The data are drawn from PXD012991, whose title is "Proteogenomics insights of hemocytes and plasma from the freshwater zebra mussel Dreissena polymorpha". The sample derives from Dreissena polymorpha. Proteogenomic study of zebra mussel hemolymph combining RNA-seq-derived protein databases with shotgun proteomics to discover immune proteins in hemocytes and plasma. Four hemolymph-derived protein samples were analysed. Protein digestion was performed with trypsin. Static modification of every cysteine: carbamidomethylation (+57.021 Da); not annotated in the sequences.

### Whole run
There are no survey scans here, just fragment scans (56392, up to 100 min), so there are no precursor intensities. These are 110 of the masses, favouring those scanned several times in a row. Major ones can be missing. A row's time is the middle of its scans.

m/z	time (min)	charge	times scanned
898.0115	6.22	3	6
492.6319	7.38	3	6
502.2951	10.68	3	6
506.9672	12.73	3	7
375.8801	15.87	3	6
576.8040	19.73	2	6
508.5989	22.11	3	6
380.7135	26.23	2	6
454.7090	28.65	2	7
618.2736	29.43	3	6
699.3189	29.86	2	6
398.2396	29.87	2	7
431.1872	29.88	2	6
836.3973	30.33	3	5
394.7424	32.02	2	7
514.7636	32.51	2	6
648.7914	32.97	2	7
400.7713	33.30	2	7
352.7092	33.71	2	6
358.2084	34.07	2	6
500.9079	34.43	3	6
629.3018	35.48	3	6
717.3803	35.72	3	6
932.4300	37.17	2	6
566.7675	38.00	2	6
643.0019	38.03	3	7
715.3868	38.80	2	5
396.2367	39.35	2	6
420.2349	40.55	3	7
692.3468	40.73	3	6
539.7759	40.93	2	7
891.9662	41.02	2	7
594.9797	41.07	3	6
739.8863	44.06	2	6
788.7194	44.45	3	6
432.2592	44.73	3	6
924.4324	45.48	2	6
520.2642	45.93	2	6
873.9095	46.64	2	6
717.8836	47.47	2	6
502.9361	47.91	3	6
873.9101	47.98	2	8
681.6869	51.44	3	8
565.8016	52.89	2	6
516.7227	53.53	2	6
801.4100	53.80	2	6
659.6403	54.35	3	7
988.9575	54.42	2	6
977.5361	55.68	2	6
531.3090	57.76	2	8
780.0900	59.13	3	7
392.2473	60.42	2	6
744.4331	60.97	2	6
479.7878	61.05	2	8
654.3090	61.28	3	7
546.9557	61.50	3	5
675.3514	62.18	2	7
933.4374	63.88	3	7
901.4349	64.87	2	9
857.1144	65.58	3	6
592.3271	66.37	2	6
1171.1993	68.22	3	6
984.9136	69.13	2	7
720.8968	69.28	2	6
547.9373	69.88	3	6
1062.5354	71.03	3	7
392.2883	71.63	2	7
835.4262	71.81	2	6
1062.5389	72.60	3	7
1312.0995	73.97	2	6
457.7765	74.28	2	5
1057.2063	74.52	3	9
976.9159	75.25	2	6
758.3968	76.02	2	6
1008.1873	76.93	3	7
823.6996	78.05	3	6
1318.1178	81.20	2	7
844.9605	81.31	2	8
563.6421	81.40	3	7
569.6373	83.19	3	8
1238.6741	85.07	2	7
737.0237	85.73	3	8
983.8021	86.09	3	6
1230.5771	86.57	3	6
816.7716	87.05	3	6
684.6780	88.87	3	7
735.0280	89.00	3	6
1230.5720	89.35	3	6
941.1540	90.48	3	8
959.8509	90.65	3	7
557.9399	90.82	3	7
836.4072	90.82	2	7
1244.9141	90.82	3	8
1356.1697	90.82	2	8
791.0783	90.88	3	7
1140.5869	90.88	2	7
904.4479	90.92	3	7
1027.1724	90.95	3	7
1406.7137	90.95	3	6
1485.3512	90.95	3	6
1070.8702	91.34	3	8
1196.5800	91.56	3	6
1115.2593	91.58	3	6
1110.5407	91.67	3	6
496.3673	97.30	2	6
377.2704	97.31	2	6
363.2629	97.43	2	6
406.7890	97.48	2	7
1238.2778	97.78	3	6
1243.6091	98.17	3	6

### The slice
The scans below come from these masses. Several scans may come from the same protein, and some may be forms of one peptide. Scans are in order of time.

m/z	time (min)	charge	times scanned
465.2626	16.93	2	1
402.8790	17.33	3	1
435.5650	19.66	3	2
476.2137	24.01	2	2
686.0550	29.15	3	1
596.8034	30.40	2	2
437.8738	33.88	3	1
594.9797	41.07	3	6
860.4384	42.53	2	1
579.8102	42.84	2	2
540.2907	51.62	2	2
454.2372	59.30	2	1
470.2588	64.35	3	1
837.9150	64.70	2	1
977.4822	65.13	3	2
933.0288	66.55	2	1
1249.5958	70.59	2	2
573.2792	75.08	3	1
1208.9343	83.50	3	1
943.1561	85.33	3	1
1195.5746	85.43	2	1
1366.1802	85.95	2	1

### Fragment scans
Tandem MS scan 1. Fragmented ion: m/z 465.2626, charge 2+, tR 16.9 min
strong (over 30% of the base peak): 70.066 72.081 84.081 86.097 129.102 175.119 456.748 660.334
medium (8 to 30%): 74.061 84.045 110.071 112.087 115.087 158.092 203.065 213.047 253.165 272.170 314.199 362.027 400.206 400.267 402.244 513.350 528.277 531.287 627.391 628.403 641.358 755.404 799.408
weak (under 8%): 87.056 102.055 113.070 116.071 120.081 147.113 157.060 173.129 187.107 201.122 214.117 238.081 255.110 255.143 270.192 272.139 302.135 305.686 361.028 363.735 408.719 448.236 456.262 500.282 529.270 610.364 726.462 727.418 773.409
Assigned peaks:
* 175.119 = y1 +R
* 402.244 = y3 +LN
* 531.287 = y4 +E
* 660.334 = y5 +E
* 408.719 = y6++ +R
* 270.192 = b2 +LR
* 528.277 = b4 +EE
* 641.358 = b5 +L
* 755.404 = b6 +N
* 158.092 = y1-NH3
* 799.408 = y6-NH3
* 400.206 = y6-NH3++
* 253.165 = b2-NH3
* 500.282 = a4
* 456.748 = precursor-NH3++
* 84.045 = imm(E-H2O)
* 86.097 = imm(L/I)
* 87.056 = imm(N)
* 102.055 = imm(E)
* 112.087 = imm(R-NH3)
Hits:
- LREELNR (99%)
Source protein: V-type proton ATPase subunit C (DPMN_015319, A0A9D4S624)

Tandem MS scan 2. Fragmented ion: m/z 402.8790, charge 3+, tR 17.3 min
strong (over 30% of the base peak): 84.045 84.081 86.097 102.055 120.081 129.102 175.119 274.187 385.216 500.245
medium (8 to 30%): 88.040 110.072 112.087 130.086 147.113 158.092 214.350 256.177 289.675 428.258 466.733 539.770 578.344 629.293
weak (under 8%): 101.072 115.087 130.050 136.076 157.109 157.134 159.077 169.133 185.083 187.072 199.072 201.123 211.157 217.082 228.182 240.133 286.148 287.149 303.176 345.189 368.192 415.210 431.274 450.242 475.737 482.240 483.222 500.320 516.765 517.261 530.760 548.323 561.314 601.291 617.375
Assigned peaks:
* 147.113 = y1 +K
* 431.274 = y3 +RQ
* 578.344 = y4 +F
* 289.675 = y4++
* 256.177 = b2 +RV
* 385.216 = b3 +E
* 500.245 = b4 +D
* 629.293 = b5 +E
* 466.733 = b7++ +FR
* 530.760 = b8++ +Q
* 129.102 = y1-H2O
* 130.086 = y1-NH3
* 561.314 = y4-NH3
* 345.189 = y5-H2O++
* 516.765 = y8-H2O++
* 517.261 = y8-NH3++
* 120.081 = b2-NH3++
* 368.192 = b3-NH3
* 482.240 = b4-H2O
* 483.222 = b4-NH3
* 228.182 = a2
* 601.291 = a5
* 84.045 = imm(E-H2O)
* 84.081 = imm(K-NH3)
* 88.040 = imm(D)
* 101.072 = imm(Q)
* 102.055 = imm(E)
* 112.087 = imm(R-NH3)
Hits:
- RVEDEFRQK (99%)
Source protein: V-type proton ATPase subunit C (DPMN_015319, A0A9D4S624)

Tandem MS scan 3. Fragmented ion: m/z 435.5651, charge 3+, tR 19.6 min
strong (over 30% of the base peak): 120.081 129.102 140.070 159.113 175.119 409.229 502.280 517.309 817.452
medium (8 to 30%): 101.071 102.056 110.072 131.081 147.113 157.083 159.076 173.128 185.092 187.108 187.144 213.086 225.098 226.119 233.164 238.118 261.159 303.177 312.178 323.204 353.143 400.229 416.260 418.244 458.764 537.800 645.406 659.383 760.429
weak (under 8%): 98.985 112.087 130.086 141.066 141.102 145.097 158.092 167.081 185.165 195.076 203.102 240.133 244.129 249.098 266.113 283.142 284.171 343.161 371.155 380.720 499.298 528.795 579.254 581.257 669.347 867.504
Assigned peaks:
* 175.119 = y1 +R
* 303.177 = y2 +Q
* 416.260 = y3 +I
* 517.309 = y4 +T
* 645.406 = y5 +K
* 323.204 = y5++
* 760.429 = y6 +D
* 380.720 = y6++
* 817.452 = y7 +G
* 409.229 = y7++
* 458.764 = y8++ +V
* 502.280 = y9++ +S
* 537.800 = y10++ +A
* 158.092 = y1-NH3
* 499.298 = y4-H2O
* 528.795 = y10-H2O++
* 213.086 = b2-H2O
* 371.155 = b4-H2O
* 102.056 = a1
* 203.102 = a2
* 131.081 = AS-CO internal
* 141.066 = AS-H2O internal
* 159.076 = AS internal
* 159.113 = SV-CO internal
* 187.108 = SV internal
* 244.129 = DK internal
* 101.071 = imm(Q)
* 112.087 = imm(R-NH3)
Hits:
- ETASVGDKTIQR (99%)
Source protein: Actin-related protein 3 (DPMN_061012, A0A9D4C722)

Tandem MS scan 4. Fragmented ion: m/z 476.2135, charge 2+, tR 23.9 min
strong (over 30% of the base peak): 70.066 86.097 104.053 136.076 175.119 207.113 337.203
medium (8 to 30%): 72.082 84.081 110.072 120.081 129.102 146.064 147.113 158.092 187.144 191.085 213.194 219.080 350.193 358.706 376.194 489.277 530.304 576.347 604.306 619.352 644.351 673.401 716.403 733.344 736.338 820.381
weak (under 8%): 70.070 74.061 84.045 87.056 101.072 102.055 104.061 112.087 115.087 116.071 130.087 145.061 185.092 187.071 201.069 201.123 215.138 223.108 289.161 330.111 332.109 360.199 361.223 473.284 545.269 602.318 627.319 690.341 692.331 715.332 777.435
Assigned peaks:
* 175.119 = y1 +R
* 289.161 = y3 +GG
* 376.194 = y4 +S
* 489.277 = y5 +L
* 604.306 = y6 +D
* 733.344 = y7 +E
* 820.381 = y8 +S
* 219.080 = b2 +MS
* 158.092 = y1-NH3
* 715.332 = y7-H2O
* 201.069 = b2-H2O
* 330.111 = b3-H2O
* 191.085 = a2
* 332.109 = SED internal
* 84.045 = imm(E-H2O)
* 86.097 = imm(L/I)
* 102.055 = imm(E)
* 104.053 = imm(M)
* 112.087 = imm(R-NH3)
Hits:
- MSEDLSGGR (99%)
Source protein: Actin-related protein 3 (DPMN_061012, A0A9D4C722)
Probable second peptide in the scan: GSYNGLNAR [z=2] - b2 145.061, y3 360.199, y4 473.284, y5 530.304, y6 644.351

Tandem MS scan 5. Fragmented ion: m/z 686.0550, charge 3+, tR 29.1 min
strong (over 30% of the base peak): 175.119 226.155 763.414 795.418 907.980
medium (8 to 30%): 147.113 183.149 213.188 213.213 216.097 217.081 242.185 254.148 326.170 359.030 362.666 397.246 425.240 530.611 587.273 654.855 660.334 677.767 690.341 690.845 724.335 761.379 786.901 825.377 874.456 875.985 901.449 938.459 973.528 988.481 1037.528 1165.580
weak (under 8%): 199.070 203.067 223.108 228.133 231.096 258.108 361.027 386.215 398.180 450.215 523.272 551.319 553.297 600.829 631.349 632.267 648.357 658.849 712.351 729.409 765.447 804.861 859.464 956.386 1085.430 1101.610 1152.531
Assigned peaks:
* 175.119 = y1 +R
* 450.215 = y3 +M[Oxidation]Q
* 587.273 = y4 +H
* 724.335 = y5 +H
* 362.666 = y5++
* 825.377 = y6 +T
* 938.459 = y7 +I
* 1037.528 = y8 +V
* 1165.580 = y9 +Q
* 690.341 = y11++ +DV
* 795.418 = y13++ +PI
* 859.464 = y14++ +K
* 907.980 = y15++ +P
* 648.357 = y16+++ +K
* 242.185 = b2 +IK
* 386.215 = y3-CH4SO
* 523.272 = y4-CH4SO
* 660.334 = y5-CH4SO
* 761.379 = y6-CH4SO
* 973.528 = y8-CH4SO
* 763.414 = y13-CH4SO++
* 786.901 = y13-NH3++
* 875.985 = y15-CH4SO++
* 326.170 = PID internal
* 425.240 = PIDV internal
* 551.319 = PKPID internal
* 553.297 = PIDVQ internal
* 690.845 = y11++ 13C
Hits:
- IKPKPIDVQVITHHM[Oxidation]QR (99%)
Source protein: Actin-related protein 3 (DPMN_061012, A0A9D4C722)

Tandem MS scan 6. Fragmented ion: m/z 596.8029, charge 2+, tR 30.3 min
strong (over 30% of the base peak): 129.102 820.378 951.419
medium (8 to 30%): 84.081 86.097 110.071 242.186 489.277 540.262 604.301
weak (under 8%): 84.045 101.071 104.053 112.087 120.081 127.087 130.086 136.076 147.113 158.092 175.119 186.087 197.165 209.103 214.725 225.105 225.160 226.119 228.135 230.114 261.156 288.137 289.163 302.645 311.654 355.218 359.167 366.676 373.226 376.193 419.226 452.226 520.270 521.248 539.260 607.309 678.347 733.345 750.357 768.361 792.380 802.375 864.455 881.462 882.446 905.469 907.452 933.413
Relative to scan 4, the neutral mass is about 241.18 Da heavier. The peaks in common include that scan's y1, y3, y4, y5, y6, y7 and y8.
Assigned peaks:
* 175.119 = y1 +R
* 289.163 = y3 +GG
* 376.193 = y4 +S
* 489.277 = y5 +L
* 604.301 = y6 +D
* 733.345 = y7 +E
* 820.378 = y8 +S
* 951.419 = y9 +M
* 540.262 = y10++ +K
* 242.186 = b2 +LK
* 373.226 = b3 +M
* 158.092 = y1-NH3
* 359.167 = y4-NH3
* 802.375 = y8-H2O
* 933.413 = y9-H2O
* 225.160 = b2-NH3
* 355.218 = b3-H2O
* 84.045 = imm(E-H2O)
* 84.081 = imm(K-NH3)
* 86.097 = imm(L/I)
* 104.053 = imm(M)
* 112.087 = imm(R-NH3)
Hits:
- LKMSEDLSGGR (99%)
Source protein: Actin-related protein 3 (DPMN_061012, A0A9D4C722)

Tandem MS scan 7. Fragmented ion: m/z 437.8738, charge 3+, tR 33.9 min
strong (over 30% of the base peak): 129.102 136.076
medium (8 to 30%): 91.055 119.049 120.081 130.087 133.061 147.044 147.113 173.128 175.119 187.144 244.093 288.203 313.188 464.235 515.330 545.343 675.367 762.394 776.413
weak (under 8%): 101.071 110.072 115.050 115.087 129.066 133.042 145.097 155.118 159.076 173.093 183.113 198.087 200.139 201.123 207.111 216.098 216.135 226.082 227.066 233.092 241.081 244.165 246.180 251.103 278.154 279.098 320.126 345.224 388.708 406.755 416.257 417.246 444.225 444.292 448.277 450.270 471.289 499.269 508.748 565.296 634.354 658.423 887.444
Assigned peaks:
* 147.113 = y1 +K
* 278.154 = y2 +M
* 464.235 = y3 +W
* 776.413 = y6 +PSK
* 388.708 = y6++
* 279.098 = b2 +YD
* 129.102 = y1-H2O
* 130.087 = y1-NH3
* 887.444 = y7-H2O
* 444.225 = y7-H2O++
* 508.748 = y8-NH3++
* 251.103 = a2
* 313.188 = PSK internal
* 499.269 = PSKW internal
* 101.071 = imm(Q)
* 136.076 = imm(Y)
Hits:
- YDQEPSKWMK (99%)
Source protein: Actin-related protein 3 (DPMN_061012, A0A9D4C722)
Probable second peptide in the scan: LSCAVIGR [z=2] - y1 175.119, b2 201.123, y3 345.224, y4 444.292, y5 515.330, y7 762.394

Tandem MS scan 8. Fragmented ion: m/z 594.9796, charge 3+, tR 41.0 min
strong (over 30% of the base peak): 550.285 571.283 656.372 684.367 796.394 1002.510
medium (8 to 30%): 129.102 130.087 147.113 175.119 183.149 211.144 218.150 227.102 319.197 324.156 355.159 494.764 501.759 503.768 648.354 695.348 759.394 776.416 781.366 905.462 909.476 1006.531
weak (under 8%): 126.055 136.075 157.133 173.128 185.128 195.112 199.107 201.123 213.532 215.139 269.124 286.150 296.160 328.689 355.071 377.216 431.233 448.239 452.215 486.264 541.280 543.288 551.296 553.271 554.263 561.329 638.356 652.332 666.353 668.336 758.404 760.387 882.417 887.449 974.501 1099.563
Assigned peaks:
* 147.113 = y1 +K
* 218.150 = y2 +A
* 319.197 = y3 +T
* 448.239 = y4 +E
* 561.329 = y5 +L
* 648.354 = y6 +S
* 776.416 = y7 +Q
* 905.462 = y8 +E
* 1002.510 = y9 +P
* 501.759 = y9++
* 1099.563 = y10 +P
* 550.285 = y10++
* 286.150 = b2 +ER
* 571.283 = b5 +EVG
* 684.367 = b6 +I
* 129.102 = y1-H2O
* 130.087 = y1-NH3
* 201.123 = y2-NH3
* 758.404 = y7-H2O
* 759.394 = y7-NH3
* 887.449 = y8-H2O
* 541.280 = y10-H2O++
* 269.124 = b2-NH3
* 553.271 = b5-H2O
* 554.263 = b5-NH3
* 666.353 = b6-H2O
* 543.288 = a5
* 656.372 = a6
* 183.149 = IP-CO internal
* 195.112 = PP internal
* 199.107 = PE-CO internal
* 211.144 = IP internal
* 227.102 = PE internal
* 324.156 = PPE internal
* 355.159 = PEQ internal
* 452.215 = PPEQ internal
* 652.332 = PPEQSL internal
Hits:
- EREVGIPPEQSLETAK (99%)
Source protein: Actin-related protein 3 (DPMN_061012, A0A9D4C722)
Probable second peptide in the scan: IAPLTTYQQR [z=2] - y1 175.119, b2 185.128, y3 431.233, y5 695.348, y6 796.394, y7 909.476, y8 1006.531

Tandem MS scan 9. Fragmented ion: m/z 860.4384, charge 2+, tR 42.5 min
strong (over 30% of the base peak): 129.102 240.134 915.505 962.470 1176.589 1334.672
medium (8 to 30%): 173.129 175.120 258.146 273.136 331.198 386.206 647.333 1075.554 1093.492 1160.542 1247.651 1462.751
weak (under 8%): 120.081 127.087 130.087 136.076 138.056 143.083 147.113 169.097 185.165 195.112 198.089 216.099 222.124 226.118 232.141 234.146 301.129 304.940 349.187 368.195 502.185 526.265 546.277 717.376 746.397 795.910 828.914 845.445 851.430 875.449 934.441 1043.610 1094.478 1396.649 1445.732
Assigned peaks:
* 175.120 = y1 +R
* 232.141 = y2 +G
* 546.277 = y4 +WQ
* 647.333 = y5 +T
* 746.397 = y6 +V
* 875.449 = y7 +E
* 962.470 = y8 +S
* 1075.554 = y9 +L
* 1176.589 = y10 +T
* 1247.651 = y11 +A
* 1334.672 = y12 +S
* 1462.751 = y13 +Q
* 795.910 = y14++ +K
* 258.146 = b2 +EK
* 386.206 = b3 +Q
* 845.445 = b8
* 240.134 = b2-H2O
* 368.195 = b3-H2O
* 526.265 = b5-H2O
* 851.430 = precursor-H2O++
* 198.089 = QS-H2O internal
* 216.099 = QS internal
Hits:
- EKQSATLSEVTWQGR (99%)
Source protein: Signal recognition particle subunit SRP68 (DPMN_025743, A0A9D4RC41)

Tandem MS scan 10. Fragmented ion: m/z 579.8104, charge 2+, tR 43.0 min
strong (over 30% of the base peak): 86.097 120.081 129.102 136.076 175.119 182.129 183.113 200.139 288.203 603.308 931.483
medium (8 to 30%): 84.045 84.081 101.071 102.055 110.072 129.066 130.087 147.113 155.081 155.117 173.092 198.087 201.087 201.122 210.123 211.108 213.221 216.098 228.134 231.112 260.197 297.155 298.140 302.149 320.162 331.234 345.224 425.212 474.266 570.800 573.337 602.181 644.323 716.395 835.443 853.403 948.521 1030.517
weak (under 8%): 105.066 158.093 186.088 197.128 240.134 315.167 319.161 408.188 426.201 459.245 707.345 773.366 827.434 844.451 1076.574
Assigned peaks:
* 175.119 = y1 +R
* 288.203 = y2 +L
* 474.266 = y4 +AD
* 603.308 = y5 +E
* 716.395 = y6 +I
* 844.451 = y7 +Q
* 931.483 = y8 +S
* 228.134 = b2 +QV
* 315.167 = b3 +S
* 158.093 = y1-NH3
* 210.123 = b2-H2O
* 211.108 = b2-NH3
* 297.155 = b3-H2O
* 298.140 = b3-NH3
* 425.212 = b4-H2O
* 426.201 = b4-NH3
* 853.403 = b8-H2O
* 101.071 = a1
* 200.139 = a2
* 570.800 = precursor-H2O++
* 173.092 = EA-CO internal
* 198.087 = SQ-H2O internal
* 201.087 = EA internal
* 216.098 = SQ internal
* 84.045 = imm(E-H2O)
* 86.097 = imm(L/I)
* 102.055 = imm(E)
Hits:
- QVSQIEADLR (99%)
Source protein: V-type proton ATPase subunit C (DPMN_015319, A0A9D4S624)

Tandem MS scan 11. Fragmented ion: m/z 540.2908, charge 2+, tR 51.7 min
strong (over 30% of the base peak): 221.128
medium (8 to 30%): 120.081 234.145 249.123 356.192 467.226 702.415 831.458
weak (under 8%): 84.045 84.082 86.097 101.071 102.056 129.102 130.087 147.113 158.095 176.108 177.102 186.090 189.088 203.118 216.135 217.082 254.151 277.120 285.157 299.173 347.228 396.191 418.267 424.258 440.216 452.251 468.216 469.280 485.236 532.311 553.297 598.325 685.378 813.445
Assigned peaks:
* 147.113 = y1 +K
* 234.145 = y2 +S
* 347.228 = y3 +I
* 418.267 = y4 +A
* 532.311 = y5 +N
* 702.415 = y7 +GL
* 831.458 = y8 +E
* 249.123 = b2 +TF
* 129.102 = y1-H2O
* 130.087 = y1-NH3
* 216.135 = y2-H2O
* 813.445 = y8-H2O
* 221.128 = a2
* 277.120 = FE internal
* 285.157 = GLN internal
* 299.173 = LNA internal
* 356.192 = GLNA internal
* 84.045 = imm(E-H2O)
* 84.082 = imm(K-NH3)
* 86.097 = imm(L/I)
* 102.056 = imm(E)
* 120.081 = imm(F)
Hits:
- TFEGLNAISK (99%)
Source protein: Actin-related protein 3 (DPMN_061012, A0A9D4C722)

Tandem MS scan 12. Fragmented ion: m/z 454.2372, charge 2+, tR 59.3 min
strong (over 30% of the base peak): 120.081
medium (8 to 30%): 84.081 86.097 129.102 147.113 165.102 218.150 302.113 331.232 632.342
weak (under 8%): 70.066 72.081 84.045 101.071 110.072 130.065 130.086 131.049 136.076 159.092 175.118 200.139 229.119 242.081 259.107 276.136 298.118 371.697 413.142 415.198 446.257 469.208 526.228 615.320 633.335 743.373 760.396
Assigned peaks:
* 147.113 = y1 +K
* 218.150 = y2 +A
* 331.232 = y3 +L
* 446.257 = y4 +D
* 632.342 = y5 +W
* 760.396 = y6 +Q
* 276.136 = b2 +FQ
* 129.102 = y1-H2O
* 130.086 = y1-NH3
* 200.139 = y2-H2O
* 615.320 = y5-NH3
* 743.373 = y6-NH3
* 371.697 = y6-H2O++
* 259.107 = b2-NH3
* 229.119 = DL internal
* 302.113 = WD internal
* 415.198 = WDL internal
* 84.045 = imm(Q-NH3)
* 84.081 = imm(K-NH3)
* 86.097 = imm(L/I)
* 101.071 = imm(Q)
* 120.081 = imm(F)
* 159.092 = imm(W)
Hits:
- FQWDLAK (99%)
Source protein: V-type proton ATPase subunit C (DPMN_015319, A0A9D4S624)

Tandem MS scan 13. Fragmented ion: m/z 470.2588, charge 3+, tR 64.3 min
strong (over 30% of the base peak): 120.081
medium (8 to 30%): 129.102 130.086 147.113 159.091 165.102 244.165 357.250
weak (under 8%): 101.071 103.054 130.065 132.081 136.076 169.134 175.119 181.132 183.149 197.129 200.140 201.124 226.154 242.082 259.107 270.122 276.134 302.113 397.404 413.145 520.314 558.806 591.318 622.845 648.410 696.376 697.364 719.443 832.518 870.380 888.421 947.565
Relative to scan 12, this peptide measures about 501.29 Da heavier. Recurring here: scan 12's b2 and y1. Moved by the same mass: that scan's y2 to 719.443 (y6 here), y3 to 832.518 (y7 here), y4 to 947.565 (y8 here).
Assigned peaks:
* 147.113 = y1 +K
* 357.250 = y3 +PI
* 520.314 = y4 +Y
* 648.410 = y5 +K
* 719.443 = y6 +A
* 832.518 = y7 +L
* 947.565 = y8 +D
* 276.134 = b2 +FQ
* 129.102 = y1-H2O
* 130.086 = y1-NH3
* 558.806 = y9-NH3++
* 622.845 = y10-NH3++
* 259.107 = b2-NH3
* 200.140 = AK internal
* 302.113 = WD internal
* 101.071 = imm(Q)
* 120.081 = imm(F)
* 136.076 = imm(Y)
* 159.091 = imm(W)
Hits:
- FQWDLAKYPIK (99%)
Source protein: V-type proton ATPase subunit C (DPMN_015319, A0A9D4S624)

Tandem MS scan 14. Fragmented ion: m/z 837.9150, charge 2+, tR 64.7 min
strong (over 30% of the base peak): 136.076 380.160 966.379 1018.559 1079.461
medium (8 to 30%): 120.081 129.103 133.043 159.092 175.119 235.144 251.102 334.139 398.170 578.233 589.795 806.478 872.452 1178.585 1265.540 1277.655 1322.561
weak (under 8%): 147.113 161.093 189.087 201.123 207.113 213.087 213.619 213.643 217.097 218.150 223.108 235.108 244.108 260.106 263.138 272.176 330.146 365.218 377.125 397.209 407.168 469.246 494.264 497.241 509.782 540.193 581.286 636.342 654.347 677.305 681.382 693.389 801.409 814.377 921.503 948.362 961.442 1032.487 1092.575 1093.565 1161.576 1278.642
Assigned peaks:
* 147.113 = y1 +K
* 218.150 = y2 +A
* 365.218 = y3 +F
* 494.264 = y4 +E
* 693.389 = y6 +AK
* 806.478 = y7 +I
* 921.503 = y8 +D
* 1018.559 = y9 +P
* 509.782 = y9++
* 1178.585 = y10 +C
* 589.795 = y10++
* 1277.655 = y11 +V
* 235.108 = b2 +FS
* 398.170 = b3 +Y
* 497.241 = b4 +V
* 129.103 = y1-H2O
* 201.123 = y2-NH3
* 1161.576 = y10-NH3
* 581.286 = y10-NH3++
* 217.097 = b2-H2O
* 380.160 = b3-H2O
* 207.113 = a2
* 469.246 = a4
* 213.087 = PD internal
* 223.108 = SY-CO internal
* 235.144 = YV-CO internal
* 251.102 = SY internal
* 260.106 = VC internal
* 263.138 = YV internal
* 397.209 = PDIA internal
* 654.347 = PDIAKE internal
* 120.081 = imm(F)
* 133.043 = imm(C(cam))
* 136.076 = imm(Y)
Hits:
- FSYVCPDIAKEFAK (99%)
Source protein: Actin-related protein 3 (DPMN_061012, A0A9D4C722)

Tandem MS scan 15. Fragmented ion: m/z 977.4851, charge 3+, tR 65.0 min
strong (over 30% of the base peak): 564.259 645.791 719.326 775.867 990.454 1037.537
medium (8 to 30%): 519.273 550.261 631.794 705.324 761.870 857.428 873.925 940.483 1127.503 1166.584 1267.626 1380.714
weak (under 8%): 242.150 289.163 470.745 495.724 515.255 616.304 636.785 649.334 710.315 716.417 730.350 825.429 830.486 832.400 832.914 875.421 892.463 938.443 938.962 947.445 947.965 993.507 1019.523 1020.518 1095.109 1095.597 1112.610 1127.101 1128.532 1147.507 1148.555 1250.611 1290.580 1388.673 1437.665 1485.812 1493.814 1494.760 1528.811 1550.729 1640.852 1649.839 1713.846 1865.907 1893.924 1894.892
Assigned peaks:
* 289.163 = y2 +NR
* 515.255 = y4 +PE
* 616.304 = y5 +T
* 730.350 = y6 +N
* 940.483 = y8 +PL
* 470.745 = y8++
* 1037.537 = y9 +P
* 519.273 = y9++
* 1166.584 = y10 +E
* 1267.626 = y11 +T
* 1380.714 = y12 +L
* 1493.814 = y13 +L
* 1640.852 = y14 +F
* 649.334 = b5
* 875.421 = b7 +PE
* 990.454 = b8 +D
* 495.724 = b8++
* 1127.503 = b9 +H
* 564.259 = b9++
* 1290.580 = b10 +Y
* 645.791 = b10++
* 1437.665 = b11 +F
* 719.326 = b11++
* 1550.729 = b12 +L
* 775.867 = b12++
* 832.400 = b13++ +L
* 1893.924 = b15 +TE
* 947.445 = b15++
* 825.429 = y7-H2O
* 1019.523 = y9-H2O
* 1020.518 = y9-NH3
* 1148.555 = y10-H2O
* 1250.611 = y11-NH3
* 857.428 = b7-H2O
* 636.785 = b10-H2O++
* 710.315 = b11-H2O++
* 873.925 = b14-H2O++
* 938.443 = b15-H2O++
* 1865.907 = a15
Hits:
- YLRSEPEDHYFLLTEPPLNTPENR (99%)
Source protein: Actin-related protein 3 (DPMN_061012, A0A9D4C722)

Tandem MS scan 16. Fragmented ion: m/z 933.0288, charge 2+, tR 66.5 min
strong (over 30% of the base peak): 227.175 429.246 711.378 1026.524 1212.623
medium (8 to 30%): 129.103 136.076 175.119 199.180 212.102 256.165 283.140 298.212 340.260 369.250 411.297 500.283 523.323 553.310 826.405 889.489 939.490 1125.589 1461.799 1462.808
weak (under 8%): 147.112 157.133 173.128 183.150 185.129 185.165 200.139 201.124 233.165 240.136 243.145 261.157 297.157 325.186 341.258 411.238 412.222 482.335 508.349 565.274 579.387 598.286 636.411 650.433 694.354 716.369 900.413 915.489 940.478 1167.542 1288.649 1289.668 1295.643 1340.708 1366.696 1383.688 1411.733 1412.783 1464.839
Assigned peaks: no assignments
Hits: not identified

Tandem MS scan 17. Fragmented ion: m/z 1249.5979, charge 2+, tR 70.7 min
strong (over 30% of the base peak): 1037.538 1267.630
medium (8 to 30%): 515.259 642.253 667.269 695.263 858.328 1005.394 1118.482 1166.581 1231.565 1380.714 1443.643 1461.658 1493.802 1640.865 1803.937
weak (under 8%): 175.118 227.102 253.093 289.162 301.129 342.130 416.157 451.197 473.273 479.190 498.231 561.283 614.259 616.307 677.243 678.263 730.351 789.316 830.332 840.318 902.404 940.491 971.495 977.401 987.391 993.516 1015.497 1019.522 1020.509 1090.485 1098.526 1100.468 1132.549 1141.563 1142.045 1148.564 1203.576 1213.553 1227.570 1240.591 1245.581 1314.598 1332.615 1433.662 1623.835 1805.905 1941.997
Against scan 15, this peptide measures about 432.25 Da lighter. Shared peaks include that scan's y6, y8, y9, y10, y11, y12, y13 and y14. Moved by the same mass: scan 15's b9 to 695.263 (b6 here), b10 to 858.328 (b7 here), b11 to 1005.394 (b8 here), b12 to 1118.482 (b9 here), b15 to 1461.658 (b12 here).
Assigned peaks:
* 175.118 = y1 +R
* 289.162 = y2 +N
* 515.259 = y4 +PE
* 616.307 = y5 +T
* 730.351 = y6 +N
* 940.491 = y8 +PL
* 1037.538 = y9 +P
* 1166.581 = y10 +E
* 1267.630 = y11 +T
* 1380.714 = y12 +L
* 1493.802 = y13 +L
* 1640.865 = y14 +F
* 1803.937 = y15 +Y
* 1141.563 = y19++
* 695.263 = b6
* 858.328 = b7 +Y
* 1005.394 = b8 +F
* 1118.482 = b9 +L
* 1231.565 = b10 +L
* 1332.615 = b11 +T
* 1461.658 = b12 +E
* 498.231 = y4-NH3
* 1019.522 = y9-H2O
* 1020.509 = y9-NH3
* 1148.564 = y10-H2O
* 1623.835 = y14-NH3
* 1132.549 = y19-H2O++
* 840.318 = b7-H2O
* 987.391 = b8-H2O
* 1100.468 = b9-H2O
* 1213.553 = b10-H2O
* 1314.598 = b11-H2O
* 1443.643 = b12-H2O
* 667.269 = a6
* 830.332 = a7
* 977.401 = a8
* 1090.485 = a9
* 1203.576 = a10
* 1433.662 = a12
* 1240.591 = precursor-H2O++
* 227.102 = EP internal
* 253.093 = DH internal
* 301.129 = HY internal
* 342.130 = PED internal
* 416.157 = DHY internal
* 479.190 = PEDH internal
* 561.283 = HYFL internal
* 642.253 = PEDHY internal
Hits:
- SEPEDHYFLLTEPPLNTPENR (99%)
Source protein: Actin-related protein 3 (DPMN_061012, A0A9D4C722)

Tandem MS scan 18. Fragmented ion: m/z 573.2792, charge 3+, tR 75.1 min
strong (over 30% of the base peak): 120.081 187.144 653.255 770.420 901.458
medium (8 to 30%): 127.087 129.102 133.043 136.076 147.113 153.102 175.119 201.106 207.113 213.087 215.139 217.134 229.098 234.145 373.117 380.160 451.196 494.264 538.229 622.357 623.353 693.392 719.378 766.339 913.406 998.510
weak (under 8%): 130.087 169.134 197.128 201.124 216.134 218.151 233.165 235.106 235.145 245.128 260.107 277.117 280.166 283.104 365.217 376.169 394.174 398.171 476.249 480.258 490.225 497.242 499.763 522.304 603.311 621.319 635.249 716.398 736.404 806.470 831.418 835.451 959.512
Assigned peaks: no assignments
Hits: unassigned

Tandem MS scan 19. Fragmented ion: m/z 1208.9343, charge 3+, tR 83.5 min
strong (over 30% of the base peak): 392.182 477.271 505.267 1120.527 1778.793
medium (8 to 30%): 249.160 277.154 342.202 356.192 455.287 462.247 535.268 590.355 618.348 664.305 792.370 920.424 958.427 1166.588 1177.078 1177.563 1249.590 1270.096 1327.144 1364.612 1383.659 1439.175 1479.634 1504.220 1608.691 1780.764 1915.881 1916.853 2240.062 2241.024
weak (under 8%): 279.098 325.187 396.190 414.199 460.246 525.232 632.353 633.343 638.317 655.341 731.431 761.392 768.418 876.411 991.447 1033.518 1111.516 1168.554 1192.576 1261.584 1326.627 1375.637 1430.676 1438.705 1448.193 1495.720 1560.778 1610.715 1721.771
Assigned peaks:
* 535.268 = y4
* 664.305 = y5 +E
* 792.370 = y6 +Q
* 920.424 = y7 +Q
* 1033.518 = y8 +L
* 1120.527 = y9 +S
* 1249.590 = y10 +E
* 1364.612 = y11 +D
* 1479.634 = y12 +D
* 1608.691 = y13 +E
* 1721.771 = y14 +I
* 1778.793 = y15 +G
* 1915.881 = y16 +H
* 958.427 = y16++
* 2240.062 = y19 +PNL
* 1177.078 = y20++ +I
* 1270.096 = y22++ +GE
* 1326.627 = y23++ +L
* 1383.659 = y24++ +N
* 1504.220 = y26++ +IQ
* 1560.778 = y27++ +I
* 277.154 = b2 +LY
* 392.182 = b3 +D
* 505.267 = b4 +I
* 618.348 = b5 +I
* 731.431 = b6 +I
* 1111.516 = y19-H2O++
* 1168.554 = y20-NH3++
* 1261.584 = y22-NH3++
* 1438.705 = y25-H2O++
* 1439.175 = y25-NH3++
* 1495.720 = y26-NH3++
* 249.160 = a2
* 477.271 = a4
* 590.355 = a5
* 279.098 = YD internal
* 325.187 = IPN internal
* 342.202 = DII internal
* 356.192 = IQN internal
* 414.199 = NLGE internal
* 455.287 = DIII internal
* 462.247 = PNLH internal
* 632.353 = PNLHGI internal
Hits:
- LYDIIIQNLGEIPNLHGIEDDESLQQEMQTR (99%)
Source protein: Signal recognition particle subunit SRP68 (DPMN_025743, A0A9D4RC41)

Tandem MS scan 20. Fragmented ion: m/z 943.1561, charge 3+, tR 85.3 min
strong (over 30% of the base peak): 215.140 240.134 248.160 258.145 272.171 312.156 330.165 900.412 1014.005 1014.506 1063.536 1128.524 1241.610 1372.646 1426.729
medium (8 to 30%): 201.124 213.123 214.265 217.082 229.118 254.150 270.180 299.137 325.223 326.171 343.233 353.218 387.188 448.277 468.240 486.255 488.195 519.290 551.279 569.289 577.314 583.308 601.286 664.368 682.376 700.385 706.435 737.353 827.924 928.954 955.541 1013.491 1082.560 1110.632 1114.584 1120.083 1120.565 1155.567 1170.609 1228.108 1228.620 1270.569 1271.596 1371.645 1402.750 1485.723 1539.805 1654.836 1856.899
Assigned peaks:
* 248.160 = y2 +TK
* 448.277 = y4 +SI
* 577.314 = y5 +E
* 737.353 = y6 +C
* 900.412 = y7 +Y
* 1013.491 = y8 +I
* 1128.524 = y9 +D
* 1241.610 = y10 +L
* 1426.729 = y12 +GK
* 1539.805 = y13 +L
* 1654.836 = y14 +D
* 827.924 = y14++
* 1856.899 = y16 +SD
* 928.954 = y16++
* 1014.005 = y18++ +GL
* 1063.536 = y19++ +V
* 1120.083 = y20++ +L
* 1170.609 = y21++ +T
* 1228.108 = y22++ +D
* 258.145 = b3 +VGT
* 486.255 = b5 +LD
* 700.385 = b7 +TL
* 343.233 = y3-H2O
* 240.134 = b3-H2O
* 353.218 = b4-H2O
* 468.240 = b5-H2O
* 569.289 = b6-H2O
* 682.376 = b7-H2O
* 201.124 = LS internal
* 215.140 = TL internal
* 217.082 = DT internal
* 229.118 = LD internal
* 270.180 = LVG internal
* 312.156 = TLD-H2O internal
* 330.165 = TLD internal
* 387.188 = GTLD internal
* 1014.506 = y18++ 13C
Hits:
- VGTLDTLVGLSDDLGKLDIYCESITK with an M+2 precursor (99%)
Source protein: V-type proton ATPase subunit C (DPMN_015319, A0A9D4S624)

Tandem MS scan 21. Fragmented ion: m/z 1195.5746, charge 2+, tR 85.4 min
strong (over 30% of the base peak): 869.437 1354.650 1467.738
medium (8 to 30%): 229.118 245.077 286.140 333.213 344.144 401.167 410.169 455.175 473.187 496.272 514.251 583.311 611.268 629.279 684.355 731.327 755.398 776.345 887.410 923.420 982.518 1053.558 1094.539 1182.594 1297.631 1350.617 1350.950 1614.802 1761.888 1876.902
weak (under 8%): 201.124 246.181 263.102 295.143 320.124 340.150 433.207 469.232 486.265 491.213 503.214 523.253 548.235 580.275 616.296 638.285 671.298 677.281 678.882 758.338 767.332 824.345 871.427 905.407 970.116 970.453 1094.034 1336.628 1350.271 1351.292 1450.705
Assigned peaks:
* 246.181 = y2 +VK
* 333.213 = y3 +S
* 496.272 = y4 +Y
* 583.311 = y5 +S
* 684.355 = y6 +T
* 755.398 = y7 +A
* 869.437 = y8 +N
* 982.518 = y9 +L
* 1053.558 = y10 +A
* 1182.594 = y11 +E
* 1297.631 = y12 +D
* 1354.650 = y13 +G
* 1467.738 = y14 +I
* 1614.802 = y15 +F
* 1761.888 = y16 +F
* 1876.902 = y17 +D
* 286.140 = b3 +GVE
* 401.167 = b4 +D
* 514.251 = b5 +L
* 629.279 = b6 +D
* 776.345 = b7 +F
* 923.420 = b8 +F
* 1336.628 = y13-H2O
* 1450.705 = y14-NH3
* 611.268 = b6-H2O
* 758.338 = b7-H2O
* 905.407 = b8-H2O
* 201.124 = VE-CO internal
* 229.118 = VE internal
* 245.077 = ED internal
* 263.102 = DF internal
* 295.143 = FF internal
* 344.144 = VED internal
* 410.169 = DFF internal
* 433.207 = FIGD internal
* 473.187 = EDLD internal
* 491.213 = DLDF internal
* 523.253 = LDFF internal
Hits:
- GVEDLDFFIGDEALNATSYSVK (99%)
Source protein: Actin-related protein 3 (DPMN_061012, A0A9D4C722)

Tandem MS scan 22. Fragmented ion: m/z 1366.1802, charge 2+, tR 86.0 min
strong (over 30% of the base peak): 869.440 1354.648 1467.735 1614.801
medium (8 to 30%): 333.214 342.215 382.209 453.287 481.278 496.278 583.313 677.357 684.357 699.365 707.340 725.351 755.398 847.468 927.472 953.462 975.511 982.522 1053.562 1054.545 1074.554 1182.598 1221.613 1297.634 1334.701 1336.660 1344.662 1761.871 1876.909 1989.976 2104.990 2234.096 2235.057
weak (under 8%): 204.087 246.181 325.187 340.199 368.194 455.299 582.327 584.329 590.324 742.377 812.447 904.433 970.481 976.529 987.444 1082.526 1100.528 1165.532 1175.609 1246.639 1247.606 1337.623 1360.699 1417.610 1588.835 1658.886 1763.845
Relative to scan 21, this peptide measures about 341.21 Da heavier. The peaks in common include scan 21's y10, y11, y12, y13, y14, y15, y16 and y17. Moved by the same mass: that scan's b4 to 742.377 (b7 here), b6 to 970.481 (b9 here).
Assigned peaks:
* 246.181 = y2 +VK
* 333.214 = y3 +S
* 496.278 = y4 +Y
* 583.313 = y5 +S
* 684.357 = y6 +T
* 755.398 = y7 +A
* 869.440 = y8 +N
* 982.522 = y9 +L
* 1053.562 = y10 +A
* 1182.598 = y11 +E
* 1297.634 = y12 +D
* 1354.648 = y13 +G
* 1467.735 = y14 +I
* 1614.801 = y15 +F
* 1761.871 = y16 +F
* 1876.909 = y17 +D
* 1989.976 = y18 +L
* 2104.990 = y19 +D
* 342.215 = b3 +LGK[Carbamyl]
* 742.377 = b7
* 970.481 = b9 +LD
* 1336.660 = y13-H2O
* 1337.623 = y13-NH3
* 325.187 = b3-NH3
* 382.209 = b4-NH3
* 481.278 = b5-NH3
* 725.351 = b7-NH3
* 953.462 = b9-NH3
* 1100.528 = b10-NH3
* 1247.606 = b11-NH3
* 1360.699 = b12-NH3
Hits:
- LGK[Carbamyl]GVEDLDFFIGDEALNATSYSVK (90%)
Source protein: Actin-related protein 3 (DPMN_061012, A0A9D4C722)

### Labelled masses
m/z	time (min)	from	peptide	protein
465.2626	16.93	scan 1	LREELNR	V-type proton ATPase subunit C (A0A9D4S624)
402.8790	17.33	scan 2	RVEDEFRQK	V-type proton ATPase subunit C (A0A9D4S624)
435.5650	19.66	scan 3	ETASVGDKTIQR	Actin-related protein 3 (A0A9D4C722)
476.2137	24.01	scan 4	MSEDLSGGR	Actin-related protein 3 (A0A9D4C722)
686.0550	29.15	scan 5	IKPKPIDVQVITHHM[Oxidation]QR	Actin-related protein 3 (A0A9D4C722)
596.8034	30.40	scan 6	LKMSEDLSGGR	Actin-related protein 3 (A0A9D4C722)
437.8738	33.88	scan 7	YDQEPSKWMK	Actin-related protein 3 (A0A9D4C722)
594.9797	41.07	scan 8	EREVGIPPEQSLETAK	Actin-related protein 3 (A0A9D4C722)
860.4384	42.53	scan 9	EKQSATLSEVTWQGR	Signal recognition particle subunit SRP68 (A0A9D4RC41)
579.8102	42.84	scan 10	QVSQIEADLR	V-type proton ATPase subunit C (A0A9D4S624)
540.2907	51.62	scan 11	TFEGLNAISK	Actin-related protein 3 (A0A9D4C722)
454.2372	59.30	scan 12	FQWDLAK	V-type proton ATPase subunit C (A0A9D4S624)
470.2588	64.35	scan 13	FQWDLAKYPIK	V-type proton ATPase subunit C (A0A9D4S624)
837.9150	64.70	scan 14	FSYVCPDIAKEFAK	Actin-related protein 3 (A0A9D4C722)
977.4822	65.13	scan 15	YLRSEPEDHYFLLTEPPLNTPENR	Actin-related protein 3 (A0A9D4C722)
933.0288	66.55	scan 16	unassigned	-
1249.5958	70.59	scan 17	SEPEDHYFLLTEPPLNTPENR	Actin-related protein 3 (A0A9D4C722)
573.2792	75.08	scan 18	unassigned	-
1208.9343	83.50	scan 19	LYDIIIQNLGEIPNLHGIEDDESLQQEMQTR	Signal recognition particle subunit SRP68 (A0A9D4RC41)
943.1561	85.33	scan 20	VGTLDTLVGLSDDLGKLDIYCESITK with an M+2 precursor	V-type proton ATPase subunit C (A0A9D4S624)
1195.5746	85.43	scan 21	GVEDLDFFIGDEALNATSYSVK	Actin-related protein 3 (A0A9D4C722)
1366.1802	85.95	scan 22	LGK[Carbamyl]GVEDLDFFIGDEALNATSYSVK	Actin-related protein 3 (A0A9D4C722)

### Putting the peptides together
- Scans 1, 2, 10, 12, 13 and 20: 6 peptides of V-type proton ATPase subunit C (DPMN_015319, A0A9D4S624). These scans cover residues 45-70, 105-115, 128-137, 232-240 and 331-337 of its 387 residues.
- Scans 3, 4, 5, 6, 7, 8, 11, 14, 15, 17, 21 and 22: 12 peptides of Actin-related protein 3 (DPMN_061012, A0A9D4C722). These scans cover residues 39-75, 100-123, 210-225, 231-264 and 347-374 of its 418 residues.
- Scans 9 and 19: 2 peptides of Signal recognition particle subunit SRP68 (DPMN_025743, A0A9D4RC41). These scans cover residues 210-224 and 350-380 of its 554 residues.